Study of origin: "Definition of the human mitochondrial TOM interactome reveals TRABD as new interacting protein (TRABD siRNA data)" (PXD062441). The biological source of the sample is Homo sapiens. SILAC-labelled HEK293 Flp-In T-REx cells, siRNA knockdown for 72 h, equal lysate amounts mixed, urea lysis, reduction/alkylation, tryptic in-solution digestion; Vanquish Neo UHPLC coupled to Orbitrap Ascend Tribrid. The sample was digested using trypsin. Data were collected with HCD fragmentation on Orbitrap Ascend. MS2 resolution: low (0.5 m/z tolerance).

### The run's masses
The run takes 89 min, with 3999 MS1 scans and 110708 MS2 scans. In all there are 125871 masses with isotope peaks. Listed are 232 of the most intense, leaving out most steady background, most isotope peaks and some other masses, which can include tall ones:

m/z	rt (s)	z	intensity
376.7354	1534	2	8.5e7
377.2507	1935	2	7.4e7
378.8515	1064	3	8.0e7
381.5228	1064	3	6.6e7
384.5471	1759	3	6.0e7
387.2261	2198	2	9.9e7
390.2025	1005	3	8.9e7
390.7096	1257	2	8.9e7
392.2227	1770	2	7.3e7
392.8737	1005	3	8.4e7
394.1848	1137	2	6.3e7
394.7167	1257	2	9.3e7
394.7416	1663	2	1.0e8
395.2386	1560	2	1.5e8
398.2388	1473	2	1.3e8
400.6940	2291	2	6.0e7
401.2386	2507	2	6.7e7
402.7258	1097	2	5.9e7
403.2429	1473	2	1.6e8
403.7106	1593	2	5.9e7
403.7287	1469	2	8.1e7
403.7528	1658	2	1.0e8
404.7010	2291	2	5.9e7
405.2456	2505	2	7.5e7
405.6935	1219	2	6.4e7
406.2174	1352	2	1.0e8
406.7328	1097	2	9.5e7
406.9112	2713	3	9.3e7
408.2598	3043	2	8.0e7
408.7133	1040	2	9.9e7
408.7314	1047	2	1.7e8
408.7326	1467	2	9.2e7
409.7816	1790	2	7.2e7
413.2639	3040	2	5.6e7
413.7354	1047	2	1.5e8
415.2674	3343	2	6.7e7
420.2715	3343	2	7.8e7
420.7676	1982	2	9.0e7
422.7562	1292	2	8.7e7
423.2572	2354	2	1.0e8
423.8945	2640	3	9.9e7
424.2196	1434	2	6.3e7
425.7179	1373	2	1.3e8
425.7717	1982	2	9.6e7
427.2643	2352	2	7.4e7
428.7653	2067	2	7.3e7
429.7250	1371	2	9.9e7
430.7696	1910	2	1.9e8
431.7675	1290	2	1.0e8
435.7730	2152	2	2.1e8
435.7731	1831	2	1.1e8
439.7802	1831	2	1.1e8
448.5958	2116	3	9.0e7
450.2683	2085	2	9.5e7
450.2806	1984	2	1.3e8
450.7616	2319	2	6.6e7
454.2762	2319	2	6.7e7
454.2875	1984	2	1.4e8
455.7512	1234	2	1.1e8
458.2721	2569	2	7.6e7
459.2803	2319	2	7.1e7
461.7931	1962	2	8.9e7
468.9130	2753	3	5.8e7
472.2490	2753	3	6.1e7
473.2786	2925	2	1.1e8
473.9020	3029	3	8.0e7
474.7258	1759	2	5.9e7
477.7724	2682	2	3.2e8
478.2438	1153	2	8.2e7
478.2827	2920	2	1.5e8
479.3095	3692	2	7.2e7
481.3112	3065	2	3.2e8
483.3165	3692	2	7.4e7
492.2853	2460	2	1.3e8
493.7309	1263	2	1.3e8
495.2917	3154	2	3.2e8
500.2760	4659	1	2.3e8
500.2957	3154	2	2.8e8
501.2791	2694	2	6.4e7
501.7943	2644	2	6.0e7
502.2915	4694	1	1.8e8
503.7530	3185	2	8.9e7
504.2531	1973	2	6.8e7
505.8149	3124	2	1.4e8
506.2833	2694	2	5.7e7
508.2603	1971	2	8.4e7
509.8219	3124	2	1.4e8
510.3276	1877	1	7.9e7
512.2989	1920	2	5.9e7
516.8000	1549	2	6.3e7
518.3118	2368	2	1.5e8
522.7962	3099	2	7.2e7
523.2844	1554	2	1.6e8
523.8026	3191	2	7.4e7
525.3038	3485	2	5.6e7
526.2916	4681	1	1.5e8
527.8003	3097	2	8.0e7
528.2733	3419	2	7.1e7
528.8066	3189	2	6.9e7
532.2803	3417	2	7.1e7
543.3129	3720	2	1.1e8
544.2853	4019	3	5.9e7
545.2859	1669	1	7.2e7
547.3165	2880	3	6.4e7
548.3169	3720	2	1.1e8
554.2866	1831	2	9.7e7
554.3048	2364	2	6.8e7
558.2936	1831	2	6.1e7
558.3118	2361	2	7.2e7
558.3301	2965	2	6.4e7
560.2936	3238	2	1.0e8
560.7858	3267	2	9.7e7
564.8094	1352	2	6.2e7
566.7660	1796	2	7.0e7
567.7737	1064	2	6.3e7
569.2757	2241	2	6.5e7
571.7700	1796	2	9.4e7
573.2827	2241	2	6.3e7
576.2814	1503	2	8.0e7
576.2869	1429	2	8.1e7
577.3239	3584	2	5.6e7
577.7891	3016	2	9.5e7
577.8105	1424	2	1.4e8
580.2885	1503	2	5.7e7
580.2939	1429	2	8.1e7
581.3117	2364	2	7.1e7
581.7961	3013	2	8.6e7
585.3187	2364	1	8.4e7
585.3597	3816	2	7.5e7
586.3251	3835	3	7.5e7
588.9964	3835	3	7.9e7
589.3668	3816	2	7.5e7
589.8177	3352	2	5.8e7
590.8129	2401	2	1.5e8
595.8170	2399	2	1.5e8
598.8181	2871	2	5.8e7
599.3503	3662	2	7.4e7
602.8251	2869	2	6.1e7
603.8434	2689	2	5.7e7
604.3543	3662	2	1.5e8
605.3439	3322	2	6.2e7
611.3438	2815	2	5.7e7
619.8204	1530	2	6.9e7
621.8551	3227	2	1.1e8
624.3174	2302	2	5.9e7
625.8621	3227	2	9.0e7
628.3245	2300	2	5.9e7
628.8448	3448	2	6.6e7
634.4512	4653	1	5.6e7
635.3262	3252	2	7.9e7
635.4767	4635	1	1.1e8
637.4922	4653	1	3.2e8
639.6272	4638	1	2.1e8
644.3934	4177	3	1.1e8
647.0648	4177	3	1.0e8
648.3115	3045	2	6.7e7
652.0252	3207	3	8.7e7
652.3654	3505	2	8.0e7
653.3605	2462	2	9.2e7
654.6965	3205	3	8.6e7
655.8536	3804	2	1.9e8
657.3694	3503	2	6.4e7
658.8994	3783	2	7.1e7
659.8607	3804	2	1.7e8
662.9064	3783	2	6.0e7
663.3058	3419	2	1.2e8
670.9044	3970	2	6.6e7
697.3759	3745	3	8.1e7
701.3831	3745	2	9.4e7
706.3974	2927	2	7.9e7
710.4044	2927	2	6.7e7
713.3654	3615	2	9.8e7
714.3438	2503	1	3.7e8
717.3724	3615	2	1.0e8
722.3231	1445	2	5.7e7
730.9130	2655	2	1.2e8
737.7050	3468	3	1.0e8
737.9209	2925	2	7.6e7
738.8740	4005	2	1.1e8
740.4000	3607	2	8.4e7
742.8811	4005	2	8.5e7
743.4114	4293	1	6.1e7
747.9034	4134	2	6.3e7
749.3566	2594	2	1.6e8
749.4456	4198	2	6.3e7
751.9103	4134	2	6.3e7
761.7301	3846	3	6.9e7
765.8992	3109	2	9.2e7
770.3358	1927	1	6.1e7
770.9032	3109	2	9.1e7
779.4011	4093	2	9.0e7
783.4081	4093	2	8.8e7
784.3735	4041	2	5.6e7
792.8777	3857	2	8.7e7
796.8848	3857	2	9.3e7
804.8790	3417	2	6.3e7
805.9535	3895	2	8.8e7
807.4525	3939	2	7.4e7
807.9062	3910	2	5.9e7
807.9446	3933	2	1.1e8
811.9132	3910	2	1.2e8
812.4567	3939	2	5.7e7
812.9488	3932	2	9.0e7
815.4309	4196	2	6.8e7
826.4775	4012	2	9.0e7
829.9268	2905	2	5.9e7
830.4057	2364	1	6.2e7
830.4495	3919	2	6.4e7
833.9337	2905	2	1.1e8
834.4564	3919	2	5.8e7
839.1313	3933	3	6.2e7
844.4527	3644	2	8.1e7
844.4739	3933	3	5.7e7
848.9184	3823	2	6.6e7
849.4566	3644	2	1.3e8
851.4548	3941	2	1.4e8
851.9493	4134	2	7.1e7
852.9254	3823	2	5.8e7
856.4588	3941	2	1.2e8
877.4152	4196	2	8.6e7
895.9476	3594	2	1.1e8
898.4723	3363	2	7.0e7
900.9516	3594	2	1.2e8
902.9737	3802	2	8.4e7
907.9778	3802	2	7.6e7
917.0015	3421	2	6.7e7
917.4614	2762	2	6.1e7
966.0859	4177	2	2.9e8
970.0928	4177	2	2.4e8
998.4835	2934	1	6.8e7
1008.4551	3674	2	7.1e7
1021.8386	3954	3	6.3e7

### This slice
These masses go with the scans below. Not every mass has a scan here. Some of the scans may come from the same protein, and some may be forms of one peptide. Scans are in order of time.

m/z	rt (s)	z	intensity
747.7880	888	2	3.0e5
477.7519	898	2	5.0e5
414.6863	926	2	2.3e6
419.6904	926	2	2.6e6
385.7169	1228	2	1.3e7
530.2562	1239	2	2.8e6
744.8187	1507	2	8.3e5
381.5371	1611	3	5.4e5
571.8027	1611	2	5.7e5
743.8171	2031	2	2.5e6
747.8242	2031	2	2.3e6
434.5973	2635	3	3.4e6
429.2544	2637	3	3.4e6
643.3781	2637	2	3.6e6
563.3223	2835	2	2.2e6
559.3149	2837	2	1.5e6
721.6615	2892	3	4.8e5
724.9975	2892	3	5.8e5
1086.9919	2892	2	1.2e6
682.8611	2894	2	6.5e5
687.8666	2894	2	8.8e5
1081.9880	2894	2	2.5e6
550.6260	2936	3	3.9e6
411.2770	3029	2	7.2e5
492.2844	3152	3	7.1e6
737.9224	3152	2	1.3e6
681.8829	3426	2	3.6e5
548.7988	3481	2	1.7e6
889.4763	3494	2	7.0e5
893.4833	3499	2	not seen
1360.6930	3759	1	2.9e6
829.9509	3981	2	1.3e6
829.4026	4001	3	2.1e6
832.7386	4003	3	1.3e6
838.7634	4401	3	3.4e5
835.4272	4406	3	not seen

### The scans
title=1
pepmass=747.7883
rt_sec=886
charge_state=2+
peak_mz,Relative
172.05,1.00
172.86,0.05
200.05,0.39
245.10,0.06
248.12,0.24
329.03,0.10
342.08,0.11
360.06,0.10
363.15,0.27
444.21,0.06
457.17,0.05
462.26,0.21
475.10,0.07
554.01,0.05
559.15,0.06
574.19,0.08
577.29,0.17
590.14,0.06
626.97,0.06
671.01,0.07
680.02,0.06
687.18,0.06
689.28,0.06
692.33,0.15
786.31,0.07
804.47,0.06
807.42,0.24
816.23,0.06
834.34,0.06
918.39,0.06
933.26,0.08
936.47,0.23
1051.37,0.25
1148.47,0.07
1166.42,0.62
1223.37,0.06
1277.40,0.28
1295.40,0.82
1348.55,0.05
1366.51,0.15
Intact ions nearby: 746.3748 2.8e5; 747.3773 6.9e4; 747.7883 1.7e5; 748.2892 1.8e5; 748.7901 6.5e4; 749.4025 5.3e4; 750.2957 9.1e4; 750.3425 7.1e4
Marked peaks: 248.12 is y_2; 363.15 is y_3; 462.26 is y_4; 577.29 is y_5; 692.33 is y_6; 807.42 is y_7; 936.47 is y_8; 1051.37 is y_9; 1166.42 is y_10; 1295.40 is y_11; 1366.51 is y_12; 200.05 is b_2; 329.03 is b_3; 559.15 is b_5; 1148.47 is y_10-18; 1277.40 is y_11-18; 172.05 is a_2
Peptide call: [Carbamidomethyl]-AAEDDEDDDVDTK, high

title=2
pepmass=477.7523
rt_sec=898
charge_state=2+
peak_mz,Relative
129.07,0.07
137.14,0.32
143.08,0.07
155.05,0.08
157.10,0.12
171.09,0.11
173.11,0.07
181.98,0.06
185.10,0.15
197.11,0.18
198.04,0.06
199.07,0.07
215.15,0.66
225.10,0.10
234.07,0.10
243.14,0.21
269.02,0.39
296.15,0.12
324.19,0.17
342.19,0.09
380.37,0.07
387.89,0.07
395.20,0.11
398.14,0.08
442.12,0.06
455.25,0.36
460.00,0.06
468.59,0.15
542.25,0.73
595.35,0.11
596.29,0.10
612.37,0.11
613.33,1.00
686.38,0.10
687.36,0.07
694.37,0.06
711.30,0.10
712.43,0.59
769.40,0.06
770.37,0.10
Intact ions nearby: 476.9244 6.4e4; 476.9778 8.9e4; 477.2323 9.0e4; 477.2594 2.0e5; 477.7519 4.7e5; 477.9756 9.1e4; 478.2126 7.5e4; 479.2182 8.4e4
Marked peaks: 155.05 is y_1; 269.02 is y_2; 398.14 is y_3; 455.25 is y_4; 542.25 is y_5; 613.33 is y_6; 712.43 is y_7; 243.14 is b_2; 342.19 is b_3; 686.38 is b_7; 137.14 is y_1-18; 595.35 is y_6-18; 694.37 is y_7-18; 225.10 is b_2-18; 324.19 is b_3-18; 395.20 is b_4-18; 215.15 is a_2; 468.59 is prec-18^2
Peptide call: ELVASGENK[Label:13C(6)15N(2)], very high

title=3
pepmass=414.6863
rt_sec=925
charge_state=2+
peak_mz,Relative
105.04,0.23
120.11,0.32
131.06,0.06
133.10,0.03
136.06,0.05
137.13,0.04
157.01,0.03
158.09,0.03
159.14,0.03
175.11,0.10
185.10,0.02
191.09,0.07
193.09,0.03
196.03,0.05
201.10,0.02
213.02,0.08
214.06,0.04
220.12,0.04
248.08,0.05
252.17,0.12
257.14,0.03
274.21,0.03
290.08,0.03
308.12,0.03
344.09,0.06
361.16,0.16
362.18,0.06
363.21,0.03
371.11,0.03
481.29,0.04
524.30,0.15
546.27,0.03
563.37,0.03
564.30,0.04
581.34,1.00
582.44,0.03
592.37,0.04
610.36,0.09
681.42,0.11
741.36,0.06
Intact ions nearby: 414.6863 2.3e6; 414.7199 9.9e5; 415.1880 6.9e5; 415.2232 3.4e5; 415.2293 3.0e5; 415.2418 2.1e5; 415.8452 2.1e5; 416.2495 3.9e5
Marked peaks: 175.11 is y_1; 274.21 is y_2; 361.16 is y_3; 524.30 is y_4; 581.34 is y_5; 741.36 is y_6; 248.08 is b_2; 158.09 is y_1-17; 257.14 is y_2-17; 563.37 is y_5-18; 564.30 is y_5-17; 220.12 is a_2; 136.06 is immonium Y; 362.18 is y_3 iso1; 582.44 is y_5 iso1
Peptide call: SC[Carbamidomethyl]GYSVR, very high

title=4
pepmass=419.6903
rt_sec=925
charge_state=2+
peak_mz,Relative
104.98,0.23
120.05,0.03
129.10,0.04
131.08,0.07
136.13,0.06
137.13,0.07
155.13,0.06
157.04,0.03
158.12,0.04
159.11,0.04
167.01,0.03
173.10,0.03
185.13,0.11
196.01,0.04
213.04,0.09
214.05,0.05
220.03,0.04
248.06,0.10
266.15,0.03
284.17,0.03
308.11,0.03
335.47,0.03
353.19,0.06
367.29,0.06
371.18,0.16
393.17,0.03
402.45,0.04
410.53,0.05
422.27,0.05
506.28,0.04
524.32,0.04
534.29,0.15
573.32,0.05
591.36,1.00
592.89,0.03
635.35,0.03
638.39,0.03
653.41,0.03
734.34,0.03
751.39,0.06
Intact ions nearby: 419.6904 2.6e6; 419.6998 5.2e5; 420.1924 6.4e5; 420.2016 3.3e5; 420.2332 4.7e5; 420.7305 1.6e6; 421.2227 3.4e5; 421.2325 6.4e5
Against scan 3, this peptide measures about 10.01 Da heavier. Recurring here: that scan's b_2. Shifted by that mass: that scan's y_1 to 185.13, y_2 to 284.17, y_3 to 371.18, y_4 to 534.29, y_5 to 591.36.
Marked peaks: 185.13 is y_1; 284.17 is y_2; 371.18 is y_3; 534.29 is y_4; 591.36 is y_5; 751.39 is y_6; 248.06 is b_2; 266.15 is y_2-18; 353.19 is y_3-18; 573.32 is y_5-18; 734.34 is y_6-17; 220.03 is a_2; 136.13 is immonium Y
Peptide call: SC[Carbamidomethyl]GYSVR[Label:13C(6)15N(4)], very high

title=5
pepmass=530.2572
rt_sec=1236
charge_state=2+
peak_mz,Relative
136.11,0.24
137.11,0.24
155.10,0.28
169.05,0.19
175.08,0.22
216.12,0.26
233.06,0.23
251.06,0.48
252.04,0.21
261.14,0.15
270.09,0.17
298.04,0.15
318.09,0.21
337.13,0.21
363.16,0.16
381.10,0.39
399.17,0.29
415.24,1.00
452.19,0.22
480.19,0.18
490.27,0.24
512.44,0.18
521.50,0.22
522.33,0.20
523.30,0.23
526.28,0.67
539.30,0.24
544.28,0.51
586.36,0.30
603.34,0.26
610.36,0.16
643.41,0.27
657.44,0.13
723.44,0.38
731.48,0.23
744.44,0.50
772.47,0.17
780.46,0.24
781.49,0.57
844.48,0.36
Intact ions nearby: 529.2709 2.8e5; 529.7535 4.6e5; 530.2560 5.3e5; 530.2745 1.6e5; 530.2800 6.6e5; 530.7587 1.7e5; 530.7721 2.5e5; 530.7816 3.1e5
Marked peaks: 155.10 is y_1; 318.09 is y_2; 415.24 is y_3; 544.28 is y_4; 643.41 is y_5; 744.44 is y_6; 169.05 is b_2-18; 298.04 is b_3-18; 399.17 is b_4-18; 521.50 is prec-18^2; 136.11 is immonium Y
Peptide call: EGETVEPYK[Label:13C(6)15N(2)], very high

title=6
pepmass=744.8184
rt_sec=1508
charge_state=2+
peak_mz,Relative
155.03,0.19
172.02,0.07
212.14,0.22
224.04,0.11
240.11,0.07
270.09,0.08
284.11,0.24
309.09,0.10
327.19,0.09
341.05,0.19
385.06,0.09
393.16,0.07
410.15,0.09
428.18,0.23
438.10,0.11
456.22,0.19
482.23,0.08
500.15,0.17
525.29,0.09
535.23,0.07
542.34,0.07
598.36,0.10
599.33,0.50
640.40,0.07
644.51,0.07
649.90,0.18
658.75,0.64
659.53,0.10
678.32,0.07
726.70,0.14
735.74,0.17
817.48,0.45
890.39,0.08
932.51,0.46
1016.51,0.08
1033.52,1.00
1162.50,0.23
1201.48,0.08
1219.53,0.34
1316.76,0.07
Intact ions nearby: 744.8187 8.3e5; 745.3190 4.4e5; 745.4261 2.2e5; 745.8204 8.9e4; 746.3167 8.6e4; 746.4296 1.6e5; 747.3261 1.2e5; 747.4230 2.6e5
Marked peaks: 212.14 is y_2; 341.05 is y_3; 428.18 is y_4; 542.34 is y_5; 599.33 is y_6; 817.48 is y_8; 932.51 is y_9; 1033.52 is y_10; 1162.50 is y_11; 1219.53 is y_12; 1316.76 is y_13; 658.75 is y_13^2; 270.09 is b_3; 327.19 is b_4; 456.22 is b_5; 890.39 is b_9; 410.15 is y_4-18; 525.29 is y_5-17; 1016.51 is y_10-17; 1201.48 is y_12-18; 649.90 is y_13-18^2; 678.32 is y_14-18^2; 309.09 is b_4-18; 438.10 is b_5-18; 155.03 is y_1 or b_2-18; 735.74 is prec-18^2
Peptide call: DGPGETDAFGNSEGK[Label:13C(6)15N(2)], very high

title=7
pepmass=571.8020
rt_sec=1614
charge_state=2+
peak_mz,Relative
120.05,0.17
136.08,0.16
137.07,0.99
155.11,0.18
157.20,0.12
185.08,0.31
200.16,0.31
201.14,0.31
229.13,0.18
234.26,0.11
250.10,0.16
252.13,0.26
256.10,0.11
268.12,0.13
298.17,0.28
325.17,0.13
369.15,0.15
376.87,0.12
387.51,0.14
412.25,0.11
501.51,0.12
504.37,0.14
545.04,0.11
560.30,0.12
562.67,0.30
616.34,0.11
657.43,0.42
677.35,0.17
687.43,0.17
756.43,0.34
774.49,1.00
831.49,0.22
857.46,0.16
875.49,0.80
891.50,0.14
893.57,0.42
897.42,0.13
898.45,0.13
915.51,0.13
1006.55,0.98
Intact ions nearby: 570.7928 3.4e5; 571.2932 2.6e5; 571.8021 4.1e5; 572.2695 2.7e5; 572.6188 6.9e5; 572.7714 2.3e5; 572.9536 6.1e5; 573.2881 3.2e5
Marked peaks: 185.08 is y_1; 298.17 is y_2; 677.35 is y_5; 774.49 is y_6; 875.49 is y_7; 1006.55 is y_8; 268.12 is b_2; 369.15 is b_3; 857.46 is y_7-18; 250.10 is b_2-18; 562.67 is prec-18^2; 136.08 is immonium Y
Peptide call: K[Label:13C(6)15N(2)]MTPSYEIR[Label:13C(6)15N(4)], very high

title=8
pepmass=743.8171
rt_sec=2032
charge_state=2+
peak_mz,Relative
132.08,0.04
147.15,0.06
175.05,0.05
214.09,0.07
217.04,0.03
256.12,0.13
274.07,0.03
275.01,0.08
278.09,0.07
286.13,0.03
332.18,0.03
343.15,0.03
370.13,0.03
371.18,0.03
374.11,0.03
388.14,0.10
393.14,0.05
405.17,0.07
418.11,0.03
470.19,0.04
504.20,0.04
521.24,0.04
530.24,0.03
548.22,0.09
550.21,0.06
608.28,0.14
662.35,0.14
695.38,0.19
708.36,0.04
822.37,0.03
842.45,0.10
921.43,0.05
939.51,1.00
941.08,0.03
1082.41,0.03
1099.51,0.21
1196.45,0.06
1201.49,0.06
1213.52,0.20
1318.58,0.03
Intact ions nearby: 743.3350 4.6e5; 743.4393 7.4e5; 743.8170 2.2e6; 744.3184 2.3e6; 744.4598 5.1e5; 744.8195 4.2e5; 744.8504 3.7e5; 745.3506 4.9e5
Marked peaks: 278.09 is y_2; 393.14 is y_3; 521.24 is y_4; 608.28 is y_5; 695.38 is y_6; 842.45 is y_7; 939.51 is y_8; 470.19 is y_8^2; 1099.51 is y_9; 550.21 is y_9^2; 1213.52 is y_10; 175.05 is b_2; 274.07 is b_3; 388.14 is b_4; 548.22 is b_5; 504.20 is y_4-17; 921.43 is y_8-18; 1082.41 is y_9-17; 1196.45 is y_10-17; 256.12 is b_3-18; 370.13 is b_4-18; 371.18 is b_4-17; 530.24 is b_5-18
Peptide call: SSVNC[Carbamidomethyl]PFSSQDMK, very high

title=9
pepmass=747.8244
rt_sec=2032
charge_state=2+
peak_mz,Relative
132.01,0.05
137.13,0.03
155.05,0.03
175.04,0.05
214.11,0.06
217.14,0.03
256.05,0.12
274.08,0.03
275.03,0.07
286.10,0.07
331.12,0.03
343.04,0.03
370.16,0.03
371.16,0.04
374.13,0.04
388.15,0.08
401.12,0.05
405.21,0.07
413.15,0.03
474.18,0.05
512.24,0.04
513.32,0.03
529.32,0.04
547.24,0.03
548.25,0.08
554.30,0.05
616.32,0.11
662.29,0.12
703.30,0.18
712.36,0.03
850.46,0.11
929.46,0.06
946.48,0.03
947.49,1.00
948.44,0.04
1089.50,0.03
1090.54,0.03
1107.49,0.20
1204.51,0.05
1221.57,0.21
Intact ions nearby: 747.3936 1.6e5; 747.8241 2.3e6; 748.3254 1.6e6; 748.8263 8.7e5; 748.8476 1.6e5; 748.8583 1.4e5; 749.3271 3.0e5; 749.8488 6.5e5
Against scan 8, the neutral mass is about 8.01 Da heavier. The peaks in common include scan 8's b_2, b_3, b_4 and b_5. Shifted by that mass: scan 8's y_2 to 286.10, y_3 to 401.12, y_4 to 529.32, y_5 to 616.32, y_6 to 703.30.
Marked peaks: 155.05 is y_1; 286.10 is y_2; 401.12 is y_3; 529.32 is y_4; 616.32 is y_5; 703.30 is y_6; 850.46 is y_7; 947.49 is y_8; 474.18 is y_8^2; 1107.49 is y_9; 554.30 is y_9^2; 1221.57 is y_10; 175.04 is b_2; 274.08 is b_3; 388.15 is b_4; 548.25 is b_5; 137.13 is y_1-18; 512.24 is y_4-17; 929.46 is y_8-18; 1089.50 is y_9-18; 1090.54 is y_9-17; 1204.51 is y_10-17; 256.05 is b_3-18; 370.16 is b_4-18; 371.16 is b_4-17
Peptide call: SSVNC[Carbamidomethyl]PFSSQDMK[Label:13C(6)15N(2)], very high

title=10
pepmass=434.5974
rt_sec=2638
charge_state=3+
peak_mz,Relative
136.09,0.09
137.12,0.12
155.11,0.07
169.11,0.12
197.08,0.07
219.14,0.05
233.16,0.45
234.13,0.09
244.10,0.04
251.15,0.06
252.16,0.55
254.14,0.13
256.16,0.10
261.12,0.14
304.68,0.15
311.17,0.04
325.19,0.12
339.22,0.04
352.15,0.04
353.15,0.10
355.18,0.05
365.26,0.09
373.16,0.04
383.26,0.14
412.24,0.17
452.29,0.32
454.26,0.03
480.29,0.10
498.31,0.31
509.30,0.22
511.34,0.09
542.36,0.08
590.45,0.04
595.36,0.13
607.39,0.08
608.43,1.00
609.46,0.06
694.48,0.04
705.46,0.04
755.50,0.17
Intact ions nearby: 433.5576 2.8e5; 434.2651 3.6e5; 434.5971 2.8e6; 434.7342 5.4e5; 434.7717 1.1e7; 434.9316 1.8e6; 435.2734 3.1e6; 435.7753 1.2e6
Marked peaks: 155.11 is y_1; 256.16 is y_2; 412.24 is y_4; 511.34 is y_5; 608.43 is y_6; 304.68 is y_6^2; 383.26 is b_3; 498.31 is b_4; 595.36 is b_5; 694.48 is b_6; 137.12 is y_1-18; 590.45 is y_6-18; 219.14 is b_2-17; 365.26 is b_3-18; 480.29 is b_4-18; 609.46 is y_6 iso1
Peptide call: K[Label:13C(6)15N(2)]VFDPVPVGVTK[Label:13C(6)15N(2)], very high

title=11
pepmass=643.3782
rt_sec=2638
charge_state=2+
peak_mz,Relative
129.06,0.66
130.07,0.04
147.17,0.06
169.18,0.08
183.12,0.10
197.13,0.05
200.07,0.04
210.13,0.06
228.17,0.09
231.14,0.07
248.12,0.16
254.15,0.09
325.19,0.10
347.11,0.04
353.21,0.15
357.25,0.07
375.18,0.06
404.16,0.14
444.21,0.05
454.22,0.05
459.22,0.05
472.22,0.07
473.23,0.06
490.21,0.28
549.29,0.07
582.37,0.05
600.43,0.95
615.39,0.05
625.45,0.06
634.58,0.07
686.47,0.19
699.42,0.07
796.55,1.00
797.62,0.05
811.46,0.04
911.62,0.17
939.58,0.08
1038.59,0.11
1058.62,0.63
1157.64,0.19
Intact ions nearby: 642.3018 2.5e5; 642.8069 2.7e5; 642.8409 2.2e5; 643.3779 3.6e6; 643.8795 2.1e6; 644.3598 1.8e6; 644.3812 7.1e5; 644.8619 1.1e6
Marked peaks: 147.17 is y_1; 248.12 is y_2; 404.16 is y_4; 600.43 is y_6; 699.42 is y_7; 796.55 is y_8; 911.62 is y_9; 1058.62 is y_10; 1157.64 is y_11; 228.17 is b_2; 375.18 is b_3; 490.21 is b_4; 686.47 is b_6; 939.58 is b_9; 1038.59 is b_10; 129.06 is y_1-18; 231.14 is y_2-17; 582.37 is y_6-18; 210.13 is b_2-18; 357.25 is b_3-18; 472.22 is b_4-18; 200.07 is a_2; 634.58 is prec-18^2; 797.62 is y_8 iso1
Peptide call: KVFDPVPVGVTK, very high

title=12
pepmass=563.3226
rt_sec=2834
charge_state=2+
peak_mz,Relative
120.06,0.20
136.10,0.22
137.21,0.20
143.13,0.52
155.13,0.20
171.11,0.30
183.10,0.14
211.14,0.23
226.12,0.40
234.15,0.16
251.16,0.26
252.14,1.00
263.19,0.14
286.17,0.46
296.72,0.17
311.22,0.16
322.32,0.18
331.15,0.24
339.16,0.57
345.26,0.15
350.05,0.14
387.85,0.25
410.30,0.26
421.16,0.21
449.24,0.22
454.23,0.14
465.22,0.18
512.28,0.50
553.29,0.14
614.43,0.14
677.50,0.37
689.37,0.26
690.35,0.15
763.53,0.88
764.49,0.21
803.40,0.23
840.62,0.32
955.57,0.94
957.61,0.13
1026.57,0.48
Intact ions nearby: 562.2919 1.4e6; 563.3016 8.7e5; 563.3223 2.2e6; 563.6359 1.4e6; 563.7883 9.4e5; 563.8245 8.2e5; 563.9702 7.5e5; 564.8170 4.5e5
Marked peaks: 155.13 is y_1; 226.12 is y_2; 677.50 is y_6; 840.62 is y_7; 955.57 is y_8; 1026.57 is y_9; 171.11 is b_2; 286.17 is b_3; 449.24 is b_4; 322.32 is y_3-17; 143.13 is a_2; 339.16 is y_3 or y_6^2; 421.16 is a_4 or y_7^2; 136.10 is immonium Y
Peptide call: VADYIPQLAK[Label:13C(6)15N(2)], very high

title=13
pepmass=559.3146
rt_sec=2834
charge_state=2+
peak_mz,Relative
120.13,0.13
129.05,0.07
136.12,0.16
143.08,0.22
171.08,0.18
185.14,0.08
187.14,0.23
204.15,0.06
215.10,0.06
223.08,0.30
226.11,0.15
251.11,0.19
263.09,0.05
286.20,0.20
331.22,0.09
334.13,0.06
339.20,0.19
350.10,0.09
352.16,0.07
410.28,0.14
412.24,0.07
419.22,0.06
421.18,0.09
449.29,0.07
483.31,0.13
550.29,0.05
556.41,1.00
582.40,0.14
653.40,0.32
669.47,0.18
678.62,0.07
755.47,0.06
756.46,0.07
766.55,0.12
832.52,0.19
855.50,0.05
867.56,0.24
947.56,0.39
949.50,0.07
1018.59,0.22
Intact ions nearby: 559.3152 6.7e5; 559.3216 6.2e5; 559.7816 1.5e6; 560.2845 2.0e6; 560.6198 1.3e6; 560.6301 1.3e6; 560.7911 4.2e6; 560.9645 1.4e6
Compared with scan 12, the neutral mass is about 8.02 Da lighter. Recurring here: that scan's b_2, b_3 and b_4. Moved by the same mass: scan 12's y_6 to 669.47, y_7 to 832.52, y_8 to 947.56, y_9 to 1018.59.
Marked peaks: 331.22 is y_3; 556.41 is y_5; 669.47 is y_6; 832.52 is y_7; 947.56 is y_8; 1018.59 is y_9; 171.08 is b_2; 286.20 is b_3; 449.29 is b_4; 129.05 is y_1-18; 143.08 is a_2; 421.18 is a_4; 550.29 is prec-18^2; 136.12 is immonium Y
Peptide call: VADYIPQLAK, very high

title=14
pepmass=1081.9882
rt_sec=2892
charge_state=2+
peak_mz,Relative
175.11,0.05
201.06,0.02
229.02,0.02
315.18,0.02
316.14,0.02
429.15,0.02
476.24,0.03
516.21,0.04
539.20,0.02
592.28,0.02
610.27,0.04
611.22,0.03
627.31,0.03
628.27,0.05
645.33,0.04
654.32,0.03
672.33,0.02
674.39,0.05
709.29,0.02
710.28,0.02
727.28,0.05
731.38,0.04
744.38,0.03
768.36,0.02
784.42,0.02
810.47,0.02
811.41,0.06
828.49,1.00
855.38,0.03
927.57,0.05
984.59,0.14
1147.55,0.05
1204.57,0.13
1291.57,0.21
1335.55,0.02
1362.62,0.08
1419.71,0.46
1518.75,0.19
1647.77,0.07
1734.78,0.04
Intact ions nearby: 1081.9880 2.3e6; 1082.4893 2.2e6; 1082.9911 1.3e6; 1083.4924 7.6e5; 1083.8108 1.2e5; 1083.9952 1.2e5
Marked peaks: 175.11 is y_1; 476.24 is y_3; 674.39 is y_5; 731.38 is y_6; 828.49 is y_7; 927.57 is y_8; 984.59 is y_9; 1147.55 is y_10; 1204.57 is y_11; 1291.57 is y_12; 1362.62 is y_13; 1419.71 is y_14; 1518.75 is y_15; 1647.77 is y_16; 1734.78 is y_17; 201.06 is b_2; 315.18 is b_3; 429.15 is b_4; 516.21 is b_5; 645.33 is b_6; 744.38 is b_7; 1335.55 is b_14; 810.47 is y_7-18; 811.41 is y_7-17; 627.31 is b_6-18; 628.27 is b_6-17; 727.28 is b_7-17; 784.42 is b_8-17; 855.38 is b_9-17
Peptide call: AENNSEVGASGYGVPGPTWDR, very high

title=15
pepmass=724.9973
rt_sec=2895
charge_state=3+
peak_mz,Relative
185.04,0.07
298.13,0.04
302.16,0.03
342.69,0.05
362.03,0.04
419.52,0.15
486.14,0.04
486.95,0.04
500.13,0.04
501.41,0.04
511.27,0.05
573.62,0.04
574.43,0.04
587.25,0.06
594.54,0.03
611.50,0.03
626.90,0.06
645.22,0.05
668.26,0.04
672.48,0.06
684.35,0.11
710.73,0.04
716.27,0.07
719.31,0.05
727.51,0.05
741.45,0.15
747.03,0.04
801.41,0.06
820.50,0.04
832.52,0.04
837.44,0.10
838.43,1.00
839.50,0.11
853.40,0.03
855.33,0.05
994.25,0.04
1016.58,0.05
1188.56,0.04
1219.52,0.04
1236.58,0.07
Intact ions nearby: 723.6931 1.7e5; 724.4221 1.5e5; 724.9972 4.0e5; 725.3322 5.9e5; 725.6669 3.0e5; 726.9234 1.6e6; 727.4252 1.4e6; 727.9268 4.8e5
Against scan 14, this peptide measures about 10.01 Da heavier. The peaks in common include scan 14's b_6. Shifted by that mass: scan 14's y_1 to 185.04, y_3 to 486.14, y_5 to 684.35, y_6 to 741.45, y_7 to 838.43.
Marked peaks: 185.04 is y_1; 486.14 is y_3; 587.25 is y_4; 684.35 is y_5; 342.69 is y_5^2; 741.45 is y_6; 838.43 is y_7; 419.52 is y_7^2; 645.22 is b_6; 801.41 is b_8; 1016.58 is b_11; 1236.58 is b_13; 668.26 is b_14^2; 298.13 is b_3-17; 855.33 is b_9-17; 1219.52 is b_13-17; 839.50 is y_7 iso1
Peptide call: AENNSEVGASGYGVPGPTWDR[Label:13C(6)15N(4)], very high

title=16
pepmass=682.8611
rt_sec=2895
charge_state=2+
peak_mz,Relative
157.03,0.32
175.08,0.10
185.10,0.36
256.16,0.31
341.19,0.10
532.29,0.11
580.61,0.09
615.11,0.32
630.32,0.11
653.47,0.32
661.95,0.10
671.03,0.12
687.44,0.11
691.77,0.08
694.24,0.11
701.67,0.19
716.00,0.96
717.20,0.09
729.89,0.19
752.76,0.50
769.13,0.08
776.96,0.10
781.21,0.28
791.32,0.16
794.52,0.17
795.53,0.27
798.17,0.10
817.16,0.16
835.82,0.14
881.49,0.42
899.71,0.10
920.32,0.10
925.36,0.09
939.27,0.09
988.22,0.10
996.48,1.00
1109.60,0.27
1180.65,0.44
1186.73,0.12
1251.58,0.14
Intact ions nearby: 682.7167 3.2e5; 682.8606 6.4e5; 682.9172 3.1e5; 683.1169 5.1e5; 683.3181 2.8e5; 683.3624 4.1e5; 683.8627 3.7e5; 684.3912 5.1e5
Marked peaks: 175.08 is y_1; 794.52 is y_6; 881.49 is y_7; 996.48 is y_8; 1109.60 is y_9; 1180.65 is y_10; 1251.58 is y_11; 185.10 is b_2; 256.16 is b_3; 341.19 is a_4; 157.03 is a_2 or y_1-18
Peptide call: IAAIDSLNQYTR, very high

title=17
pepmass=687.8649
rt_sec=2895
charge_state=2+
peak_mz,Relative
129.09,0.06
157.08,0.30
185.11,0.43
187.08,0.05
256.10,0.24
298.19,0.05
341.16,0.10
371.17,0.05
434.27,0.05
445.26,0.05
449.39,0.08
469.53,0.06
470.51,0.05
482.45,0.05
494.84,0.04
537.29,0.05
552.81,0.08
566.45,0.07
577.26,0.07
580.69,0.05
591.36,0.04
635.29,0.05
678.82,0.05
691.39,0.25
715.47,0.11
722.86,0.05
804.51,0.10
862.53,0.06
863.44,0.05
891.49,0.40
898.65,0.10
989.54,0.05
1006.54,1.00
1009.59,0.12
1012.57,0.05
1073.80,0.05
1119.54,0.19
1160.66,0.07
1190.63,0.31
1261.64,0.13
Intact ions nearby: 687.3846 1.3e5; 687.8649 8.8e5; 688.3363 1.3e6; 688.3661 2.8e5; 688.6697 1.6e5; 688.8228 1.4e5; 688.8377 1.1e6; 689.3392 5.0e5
Relative to scan 16, the neutral mass is about 10.01 Da heavier. Shared peaks include that scan's b_3. Shifted by that mass: scan 16's y_6 to 804.51, y_7 to 891.49, y_8 to 1006.54, y_9 to 1119.54, y_10 to 1190.63.
Marked peaks: 449.39 is y_3; 577.26 is y_4; 691.39 is y_5; 804.51 is y_6; 891.49 is y_7; 1006.54 is y_8; 1119.54 is y_9; 1190.63 is y_10; 1261.64 is y_11; 256.10 is b_3; 989.54 is y_8-17; 494.84 is y_8-18^2; 157.08 is a_2; 341.16 is a_4; 185.11 is y_1 or b_2; 678.82 is prec-18^2
Peptide call: IAAIDSLNQYTR[Label:13C(6)15N(4)], very high

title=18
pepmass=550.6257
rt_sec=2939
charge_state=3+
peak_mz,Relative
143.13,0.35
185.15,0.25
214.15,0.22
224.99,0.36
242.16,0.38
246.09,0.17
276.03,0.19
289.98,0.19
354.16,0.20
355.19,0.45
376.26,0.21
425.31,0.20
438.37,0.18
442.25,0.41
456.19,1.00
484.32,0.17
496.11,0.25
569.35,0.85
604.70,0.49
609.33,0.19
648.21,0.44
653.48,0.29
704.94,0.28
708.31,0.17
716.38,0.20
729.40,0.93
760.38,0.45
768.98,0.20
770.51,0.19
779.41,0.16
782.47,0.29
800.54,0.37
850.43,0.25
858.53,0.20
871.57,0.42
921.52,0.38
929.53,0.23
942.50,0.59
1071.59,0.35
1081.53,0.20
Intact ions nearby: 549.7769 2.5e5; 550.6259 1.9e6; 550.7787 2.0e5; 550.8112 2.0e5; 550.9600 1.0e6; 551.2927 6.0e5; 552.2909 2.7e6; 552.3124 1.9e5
Marked peaks: 185.15 is y_1; 456.19 is y_4; 569.35 is y_5; 729.40 is y_6; 800.54 is y_7; 871.57 is y_8; 942.50 is y_9; 1071.59 is y_10; 604.70 is y_11^2; 704.94 is y_13^2; 768.98 is y_14^2; 242.16 is b_2; 442.25 is b_4; 708.31 is b_6; 779.41 is b_7; 850.43 is b_8; 921.52 is b_9; 1081.53 is b_10; 438.37 is y_4-18; 782.47 is y_7-18; 425.31 is b_4-17; 214.15 is a_2; 355.19 is y_3 or b_3; 648.21 is y_12^2 or b_12^2
Peptide call: LQISHEAAAC[Carbamidomethyl]ITGLR[Label:13C(6)15N(4)], very high

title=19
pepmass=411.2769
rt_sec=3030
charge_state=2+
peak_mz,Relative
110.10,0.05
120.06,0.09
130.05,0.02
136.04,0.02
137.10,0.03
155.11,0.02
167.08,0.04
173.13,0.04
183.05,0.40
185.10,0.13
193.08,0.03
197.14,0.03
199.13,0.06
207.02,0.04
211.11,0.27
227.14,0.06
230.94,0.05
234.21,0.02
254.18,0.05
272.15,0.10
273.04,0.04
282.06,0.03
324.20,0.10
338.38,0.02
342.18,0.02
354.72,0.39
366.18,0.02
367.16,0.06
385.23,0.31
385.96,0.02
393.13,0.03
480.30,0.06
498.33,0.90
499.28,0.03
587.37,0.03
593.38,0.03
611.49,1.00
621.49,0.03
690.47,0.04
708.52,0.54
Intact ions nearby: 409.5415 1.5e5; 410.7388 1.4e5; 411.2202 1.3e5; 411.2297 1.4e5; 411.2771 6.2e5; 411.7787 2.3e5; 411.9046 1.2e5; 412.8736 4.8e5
Marked peaks: 185.10 is y_1; 272.15 is y_2; 385.23 is y_3; 498.33 is y_4; 611.49 is y_5; 708.52 is y_6; 354.72 is y_6^2; 211.11 is b_2; 324.20 is b_3; 167.08 is y_1-18; 254.18 is y_2-18; 367.16 is y_3-18; 480.30 is y_4-18; 593.38 is y_5-18; 690.47 is y_6-18; 193.08 is b_2-18; 183.05 is a_2; 499.28 is y_4 iso1
Peptide call: LPLLLSR[Label:13C(6)15N(4)], very high

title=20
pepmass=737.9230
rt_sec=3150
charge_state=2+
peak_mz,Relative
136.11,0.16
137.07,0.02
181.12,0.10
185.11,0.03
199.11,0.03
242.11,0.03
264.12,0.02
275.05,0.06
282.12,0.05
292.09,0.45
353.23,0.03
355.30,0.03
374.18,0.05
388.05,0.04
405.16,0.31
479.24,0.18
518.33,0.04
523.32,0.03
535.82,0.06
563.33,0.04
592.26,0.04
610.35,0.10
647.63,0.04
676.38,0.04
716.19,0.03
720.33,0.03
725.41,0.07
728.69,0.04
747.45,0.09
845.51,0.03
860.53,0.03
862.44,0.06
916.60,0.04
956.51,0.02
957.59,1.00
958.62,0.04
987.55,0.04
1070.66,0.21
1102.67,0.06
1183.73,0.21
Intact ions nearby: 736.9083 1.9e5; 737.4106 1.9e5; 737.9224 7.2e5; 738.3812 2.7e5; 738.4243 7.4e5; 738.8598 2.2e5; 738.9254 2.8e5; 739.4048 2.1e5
Marked peaks: 185.11 is y_1; 282.12 is y_2; 523.32 is y_4; 610.35 is y_5; 747.45 is y_6; 374.18 is y_6^2; 860.53 is y_7; 957.59 is y_8; 479.24 is y_8^2; 1070.66 is y_9; 535.82 is y_9^2; 1183.73 is y_10; 292.09 is b_2; 405.16 is b_3; 518.33 is b_4; 275.05 is b_2-17; 388.05 is b_3-17; 958.62 is y_8 iso1
Peptide call: YQILPLHSQIPR[Label:13C(6)15N(4)], very high

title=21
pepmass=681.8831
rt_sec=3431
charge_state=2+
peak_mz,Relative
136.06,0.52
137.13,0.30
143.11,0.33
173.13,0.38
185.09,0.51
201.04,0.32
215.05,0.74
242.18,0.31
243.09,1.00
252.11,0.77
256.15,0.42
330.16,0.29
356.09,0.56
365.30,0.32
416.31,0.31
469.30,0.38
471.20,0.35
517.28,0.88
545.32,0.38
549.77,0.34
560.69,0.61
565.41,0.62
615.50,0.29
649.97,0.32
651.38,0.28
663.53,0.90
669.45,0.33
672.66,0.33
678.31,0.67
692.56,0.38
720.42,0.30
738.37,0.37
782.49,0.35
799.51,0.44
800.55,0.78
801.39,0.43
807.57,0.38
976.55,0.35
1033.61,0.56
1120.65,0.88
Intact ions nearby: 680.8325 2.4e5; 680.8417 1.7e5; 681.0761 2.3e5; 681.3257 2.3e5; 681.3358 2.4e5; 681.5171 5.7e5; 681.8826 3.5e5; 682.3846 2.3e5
Marked peaks: 252.11 is y_2; 365.30 is y_3; 565.41 is y_5; 678.31 is y_6; 807.57 is y_7; 1033.61 is y_9; 517.28 is y_9^2; 1120.65 is y_10; 243.09 is b_2; 330.16 is b_3; 215.05 is a_2; 672.66 is prec-18^2
Peptide call: IESPEEISLLPK[Label:13C(6)15N(2)], very high

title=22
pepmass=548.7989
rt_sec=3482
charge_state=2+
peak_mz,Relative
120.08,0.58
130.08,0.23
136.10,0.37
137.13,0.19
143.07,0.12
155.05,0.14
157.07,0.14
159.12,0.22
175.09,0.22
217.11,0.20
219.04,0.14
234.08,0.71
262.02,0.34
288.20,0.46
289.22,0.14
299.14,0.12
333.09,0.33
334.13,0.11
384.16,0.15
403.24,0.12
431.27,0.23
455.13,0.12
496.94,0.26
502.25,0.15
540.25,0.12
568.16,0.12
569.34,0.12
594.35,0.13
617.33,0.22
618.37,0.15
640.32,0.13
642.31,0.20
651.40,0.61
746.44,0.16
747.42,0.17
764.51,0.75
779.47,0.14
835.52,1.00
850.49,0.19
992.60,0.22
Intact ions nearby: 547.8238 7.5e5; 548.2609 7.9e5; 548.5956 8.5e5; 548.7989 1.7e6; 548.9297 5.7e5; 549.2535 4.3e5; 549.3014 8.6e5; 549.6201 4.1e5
Marked peaks: 155.05 is y_1; 431.27 is y_3; 594.35 is y_4; 651.40 is y_5; 764.51 is y_6; 835.52 is y_7; 262.02 is b_2; 333.09 is b_3; 746.44 is y_6-18; 747.42 is y_6-17; 234.08 is a_2; 120.08 is immonium F; 136.10 is immonium Y
Peptide call: NFAIGYYLK[Label:13C(6)15N(2)], very high

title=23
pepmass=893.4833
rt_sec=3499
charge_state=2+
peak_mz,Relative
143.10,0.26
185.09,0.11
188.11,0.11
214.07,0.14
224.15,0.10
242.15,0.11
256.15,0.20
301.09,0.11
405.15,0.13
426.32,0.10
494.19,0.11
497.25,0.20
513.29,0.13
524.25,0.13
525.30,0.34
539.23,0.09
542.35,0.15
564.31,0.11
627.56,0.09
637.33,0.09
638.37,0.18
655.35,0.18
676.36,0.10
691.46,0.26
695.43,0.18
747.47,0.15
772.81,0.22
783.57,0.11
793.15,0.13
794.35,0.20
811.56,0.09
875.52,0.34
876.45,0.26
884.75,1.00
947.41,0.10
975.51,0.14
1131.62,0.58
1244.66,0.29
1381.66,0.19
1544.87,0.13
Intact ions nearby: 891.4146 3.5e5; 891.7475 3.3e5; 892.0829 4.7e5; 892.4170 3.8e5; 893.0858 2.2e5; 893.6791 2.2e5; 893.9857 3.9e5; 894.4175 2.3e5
Marked peaks: 256.15 is y_2; 426.32 is y_4; 513.29 is y_5; 676.36 is y_6; 747.47 is y_7; 876.45 is y_8; 975.51 is y_9; 1131.62 is y_11; 1244.66 is y_12; 1381.66 is y_13; 691.46 is y_13^2; 1544.87 is y_14; 772.81 is y_14^2; 242.15 is b_2; 405.15 is b_3; 542.35 is b_4; 655.35 is b_5; 811.56 is b_7; 224.15 is b_2-18; 524.25 is b_4-18; 525.30 is b_4-17; 637.33 is b_5-18; 638.37 is b_5-17; 695.43 is b_6-17; 794.35 is b_7-17; 214.07 is a_2; 884.75 is prec-18^2
Peptide call: QLYHLGVVEAYSGLTK[Label:13C(6)15N(2)], very high

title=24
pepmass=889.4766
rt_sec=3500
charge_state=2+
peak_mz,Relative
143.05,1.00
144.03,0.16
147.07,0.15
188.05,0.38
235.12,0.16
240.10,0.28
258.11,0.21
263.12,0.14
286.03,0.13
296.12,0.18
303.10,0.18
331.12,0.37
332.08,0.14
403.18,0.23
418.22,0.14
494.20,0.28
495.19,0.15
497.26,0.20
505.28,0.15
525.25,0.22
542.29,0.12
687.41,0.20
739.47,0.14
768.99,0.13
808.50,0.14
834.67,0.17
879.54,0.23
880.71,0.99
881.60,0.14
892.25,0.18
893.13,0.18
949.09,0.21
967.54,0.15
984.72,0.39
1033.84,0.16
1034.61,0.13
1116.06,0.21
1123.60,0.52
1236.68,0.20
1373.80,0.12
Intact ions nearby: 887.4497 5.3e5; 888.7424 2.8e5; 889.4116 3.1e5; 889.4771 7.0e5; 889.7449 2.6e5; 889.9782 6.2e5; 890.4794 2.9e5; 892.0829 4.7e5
Against scan 23, the neutral mass is about 8.01 Da lighter. Shared peaks include that scan's b_4. Shifted by that mass: scan 23's y_4 to 418.22, y_5 to 505.28, y_7 to 739.47, y_9 to 967.54, y_11 to 1123.60.
Marked peaks: 147.07 is y_1; 418.22 is y_4; 505.28 is y_5; 739.47 is y_7; 967.54 is y_9; 1123.60 is y_11; 1236.68 is y_12; 1373.80 is y_13; 687.41 is y_13^2; 768.99 is y_14^2; 542.29 is b_4; 525.25 is b_4-17; 880.71 is prec-18^2
Peptide call: QLYHLGVVEAYSGLTK, very high

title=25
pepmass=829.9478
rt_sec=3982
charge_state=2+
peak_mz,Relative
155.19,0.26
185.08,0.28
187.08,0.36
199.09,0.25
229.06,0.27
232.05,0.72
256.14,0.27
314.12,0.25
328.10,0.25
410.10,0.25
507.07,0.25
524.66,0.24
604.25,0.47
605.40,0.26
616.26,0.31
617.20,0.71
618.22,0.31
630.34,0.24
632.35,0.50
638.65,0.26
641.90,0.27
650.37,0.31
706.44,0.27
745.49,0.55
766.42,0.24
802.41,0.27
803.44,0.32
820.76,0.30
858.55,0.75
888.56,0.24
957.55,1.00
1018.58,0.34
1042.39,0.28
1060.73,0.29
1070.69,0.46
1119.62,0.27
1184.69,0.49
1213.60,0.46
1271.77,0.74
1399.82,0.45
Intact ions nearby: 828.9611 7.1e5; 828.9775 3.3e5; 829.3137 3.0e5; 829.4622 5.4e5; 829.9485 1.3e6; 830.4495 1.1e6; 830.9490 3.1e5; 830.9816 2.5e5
Marked peaks: 185.08 is y_1; 632.35 is y_5; 745.49 is y_6; 858.55 is y_7; 957.55 is y_8; 1070.69 is y_9; 1184.69 is y_10; 1271.77 is y_11; 1399.82 is y_12; 314.12 is y_2-18; 232.05 is a_2; 820.76 is prec-18^2
Peptide call: C[Carbamidomethyl]VQSNIVLLTQAFR[Label:13C(6)15N(4)], very high

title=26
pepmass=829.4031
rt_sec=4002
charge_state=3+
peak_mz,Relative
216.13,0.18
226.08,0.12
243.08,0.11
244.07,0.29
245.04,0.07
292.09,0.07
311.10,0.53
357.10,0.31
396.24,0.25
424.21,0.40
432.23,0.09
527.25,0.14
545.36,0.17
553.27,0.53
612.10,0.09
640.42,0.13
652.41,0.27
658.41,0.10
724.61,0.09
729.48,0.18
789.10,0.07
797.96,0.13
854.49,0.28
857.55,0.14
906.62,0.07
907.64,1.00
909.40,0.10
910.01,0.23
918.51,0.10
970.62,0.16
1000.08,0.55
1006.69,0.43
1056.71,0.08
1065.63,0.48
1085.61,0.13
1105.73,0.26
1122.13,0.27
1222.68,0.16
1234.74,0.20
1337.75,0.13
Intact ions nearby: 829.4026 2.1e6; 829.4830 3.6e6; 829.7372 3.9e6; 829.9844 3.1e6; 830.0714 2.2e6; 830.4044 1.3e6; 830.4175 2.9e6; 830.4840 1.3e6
Marked peaks: 432.23 is y_3; 545.36 is y_4; 658.41 is y_5; 729.48 is y_6; 857.55 is y_7; 970.62 is y_8; 1085.61 is y_9; 1222.68 is y_10; 612.10 is y_10^2; 1337.75 is y_11; 797.96 is y_13^2; 854.49 is y_14^2; 918.51 is y_15^2; 1000.08 is y_16^2; 1065.63 is y_17^2; 1122.13 is y_18^2; 244.07 is b_2; 357.10 is b_3; 527.25 is y_4-18; 640.42 is y_5-18; 724.61 is y_12-18^2; 789.10 is y_13-18^2; 1056.71 is y_17-18^2; 226.08 is b_2-18; 216.13 is a_2
Peptide call: NELMYQLEQDHDLQAILQER, very high

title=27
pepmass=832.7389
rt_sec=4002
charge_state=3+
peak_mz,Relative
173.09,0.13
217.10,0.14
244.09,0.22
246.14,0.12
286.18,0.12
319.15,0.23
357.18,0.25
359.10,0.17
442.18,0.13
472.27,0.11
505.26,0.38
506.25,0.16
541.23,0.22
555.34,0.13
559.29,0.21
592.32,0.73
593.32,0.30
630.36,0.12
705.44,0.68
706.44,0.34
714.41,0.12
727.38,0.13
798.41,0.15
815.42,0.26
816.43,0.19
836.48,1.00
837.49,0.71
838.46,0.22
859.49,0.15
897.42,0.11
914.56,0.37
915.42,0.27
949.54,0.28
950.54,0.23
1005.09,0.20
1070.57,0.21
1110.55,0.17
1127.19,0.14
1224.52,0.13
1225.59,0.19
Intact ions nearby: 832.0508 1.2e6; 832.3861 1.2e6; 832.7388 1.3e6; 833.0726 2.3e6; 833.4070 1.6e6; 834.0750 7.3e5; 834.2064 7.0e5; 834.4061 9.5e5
Relative to scan 26, the neutral mass is about 10.01 Da heavier. Shared peaks include scan 26's b_2 and b_3. Moved by the same mass, divided by the ion's charge: scan 26's y_3 to 442.18, y_4 to 555.34, y_14^2 to 859.49, y_16^2 to 1005.09, y_17^2 to 1070.57.
Marked peaks: 442.18 is y_3; 555.34 is y_4; 859.49 is y_14^2; 1005.09 is y_16^2; 1070.57 is y_17^2; 714.41 is y_17^3; 1127.19 is y_18^2; 244.09 is b_2; 357.18 is b_3; 815.42 is b_13^2; 914.56 is y_15-18^2 or b_15^2
Peptide call: NELMYQLEQDHDLQAILQER[Label:13C(6)15N(4)], high

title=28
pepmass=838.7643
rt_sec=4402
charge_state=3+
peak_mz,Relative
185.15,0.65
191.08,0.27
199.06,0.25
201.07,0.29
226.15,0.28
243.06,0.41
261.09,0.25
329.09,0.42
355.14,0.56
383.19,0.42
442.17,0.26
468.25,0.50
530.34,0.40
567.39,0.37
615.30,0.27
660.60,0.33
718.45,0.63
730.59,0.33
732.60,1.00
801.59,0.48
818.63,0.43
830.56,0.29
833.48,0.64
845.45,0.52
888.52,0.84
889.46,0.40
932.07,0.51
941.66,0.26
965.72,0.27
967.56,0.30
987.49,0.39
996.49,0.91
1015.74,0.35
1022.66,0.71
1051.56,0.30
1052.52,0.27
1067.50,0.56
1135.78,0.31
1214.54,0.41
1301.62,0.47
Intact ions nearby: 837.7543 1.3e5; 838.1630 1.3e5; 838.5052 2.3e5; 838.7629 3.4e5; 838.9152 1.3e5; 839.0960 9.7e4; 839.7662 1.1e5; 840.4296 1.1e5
Marked peaks: 185.15 is y_1; 383.19 is y_3; 530.34 is y_4; 718.45 is y_6; 833.48 is y_7; 996.49 is y_8; 1067.50 is y_9; 1214.54 is y_10; 1301.62 is y_11; 941.66 is y_16^2; 1051.56 is y_18^2; 987.49 is b_9; 615.30 is b_6-18; 830.56 is a_8
Peptide call: LVSIGYPQELLSFAYDSTFPTR[Label:13C(6)15N(4)], very high

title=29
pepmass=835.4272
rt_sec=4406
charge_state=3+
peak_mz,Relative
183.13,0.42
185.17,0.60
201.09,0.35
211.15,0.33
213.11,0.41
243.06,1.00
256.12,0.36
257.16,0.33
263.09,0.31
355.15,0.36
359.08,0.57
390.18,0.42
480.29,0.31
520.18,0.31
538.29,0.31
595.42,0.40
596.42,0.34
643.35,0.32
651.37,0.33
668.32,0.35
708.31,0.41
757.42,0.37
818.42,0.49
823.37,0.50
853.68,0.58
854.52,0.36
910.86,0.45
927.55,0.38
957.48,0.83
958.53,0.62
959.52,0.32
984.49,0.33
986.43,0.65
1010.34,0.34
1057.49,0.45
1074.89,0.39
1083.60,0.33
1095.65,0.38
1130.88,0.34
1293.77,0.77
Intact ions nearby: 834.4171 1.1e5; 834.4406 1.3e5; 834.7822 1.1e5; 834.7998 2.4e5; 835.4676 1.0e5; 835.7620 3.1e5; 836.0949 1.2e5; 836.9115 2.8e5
Against scan 28, this peptide measures about 10.01 Da lighter. Moved by the same mass: that scan's y_4 to 520.18, y_6 to 708.31, y_7 to 823.37, y_8 to 986.43, y_9 to 1057.49.
Marked peaks: 520.18 is y_4; 708.31 is y_6; 823.37 is y_7; 986.43 is y_8; 1057.49 is y_9; 213.11 is b_2; 185.17 is a_2
Peptide call: LVSIGYPQELLSFAYDSTFPTR, high

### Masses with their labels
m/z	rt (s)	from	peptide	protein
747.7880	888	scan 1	[Carbamidomethyl]-AAEDDEDDDVDTK	PTMA
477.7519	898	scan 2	ELVASGENK[Label:13C(6)15N(2)]	GLS
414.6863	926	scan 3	SC[Carbamidomethyl]GYSVR	DHX9
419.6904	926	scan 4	SC[Carbamidomethyl]GYSVR[Label:13C(6)15N(4)]	DHX9
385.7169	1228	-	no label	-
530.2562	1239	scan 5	EGETVEPYK[Label:13C(6)15N(2)]	DHX9
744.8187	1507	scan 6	DGPGETDAFGNSEGK[Label:13C(6)15N(2)]	GLS
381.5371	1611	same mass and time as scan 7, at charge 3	K[Label:13C(6)15N(2)]MTPSYEIR[Label:13C(6)15N(4)]	DHX9
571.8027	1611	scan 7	K[Label:13C(6)15N(2)]MTPSYEIR[Label:13C(6)15N(4)]	DHX9
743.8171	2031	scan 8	SSVNC[Carbamidomethyl]PFSSQDMK	DHX9
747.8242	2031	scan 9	SSVNC[Carbamidomethyl]PFSSQDMK[Label:13C(6)15N(2)]	DHX9
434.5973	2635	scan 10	K[Label:13C(6)15N(2)]VFDPVPVGVTK[Label:13C(6)15N(2)]	DHX9
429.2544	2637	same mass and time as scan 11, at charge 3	KVFDPVPVGVTK	DHX9
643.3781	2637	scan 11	KVFDPVPVGVTK	DHX9
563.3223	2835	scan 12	VADYIPQLAK[Label:13C(6)15N(2)]	GLS
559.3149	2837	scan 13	VADYIPQLAK	GLS
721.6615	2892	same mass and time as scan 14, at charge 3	AENNSEVGASGYGVPGPTWDR	DHX9
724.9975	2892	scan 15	AENNSEVGASGYGVPGPTWDR[Label:13C(6)15N(4)]	DHX9
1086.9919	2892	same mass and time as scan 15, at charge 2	AENNSEVGASGYGVPGPTWDR[Label:13C(6)15N(4)]	DHX9
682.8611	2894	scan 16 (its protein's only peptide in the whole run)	IAAIDSLNQYTR	KYAT3 (rests on one peptide)
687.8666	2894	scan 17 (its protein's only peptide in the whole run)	IAAIDSLNQYTR[Label:13C(6)15N(4)]	KYAT3 (rests on one peptide)
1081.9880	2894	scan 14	AENNSEVGASGYGVPGPTWDR	DHX9
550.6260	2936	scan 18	LQISHEAAAC[Carbamidomethyl]ITGLR[Label:13C(6)15N(4)]	DHX9
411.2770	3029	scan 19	LPLLLSR[Label:13C(6)15N(4)]	NT5C2 (or a close relative)
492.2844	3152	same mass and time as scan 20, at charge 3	YQILPLHSQIPR[Label:13C(6)15N(4)]	DHX9
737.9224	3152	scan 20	YQILPLHSQIPR[Label:13C(6)15N(4)]	DHX9
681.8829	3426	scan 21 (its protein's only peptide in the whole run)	IESPEEISLLPK[Label:13C(6)15N(2)]	MTHFS (rests on one peptide)
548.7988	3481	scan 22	NFAIGYYLK[Label:13C(6)15N(2)]	GLS
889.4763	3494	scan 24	QLYHLGVVEAYSGLTK	DHX9
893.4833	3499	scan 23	QLYHLGVVEAYSGLTK[Label:13C(6)15N(2)]	DHX9
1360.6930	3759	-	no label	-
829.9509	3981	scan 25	C[Carbamidomethyl]VQSNIVLLTQAFR[Label:13C(6)15N(4)]	GLS
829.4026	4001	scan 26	NELMYQLEQDHDLQAILQER	DHX9
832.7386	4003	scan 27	NELMYQLEQDHDLQAILQER[Label:13C(6)15N(4)]	DHX9
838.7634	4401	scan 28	LVSIGYPQELLSFAYDSTFPTR[Label:13C(6)15N(4)]	NT5C2
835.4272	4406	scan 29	LVSIGYPQELLSFAYDSTFPTR	NT5C2

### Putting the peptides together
- Scans 2, 6, 12, 13, 22 and 25: 5 peptides of Glutaminase kidney isoform, mitochondrial (GLS, O94925). These scans cover residues 107-130, 203-216, 246-255 and 388-396 of its 669 residues.
- Scans 3, 4, 5, 7, 8, 9, 10, 11, 14, 15, 18, 20, 23, 24, 26 and 27: 10 peptides of ATP-dependent RNA helicase A (DHX9, Q08211). These scans cover residues 16-24, 121-141, 249-264, 267-275, 366-385, 468-474, 681-692, 697-708, 1025-1037 and 1090-1104 of its 1270 residues.
- Scans 19, 28 and 29: 2 peptides of Cytosolic purine 5'-nucleotidase (NT5C2, P49902). These scans cover residues 77-98 and 232-238 of its 561 residues. 1 of the peptides could also come from a close relative.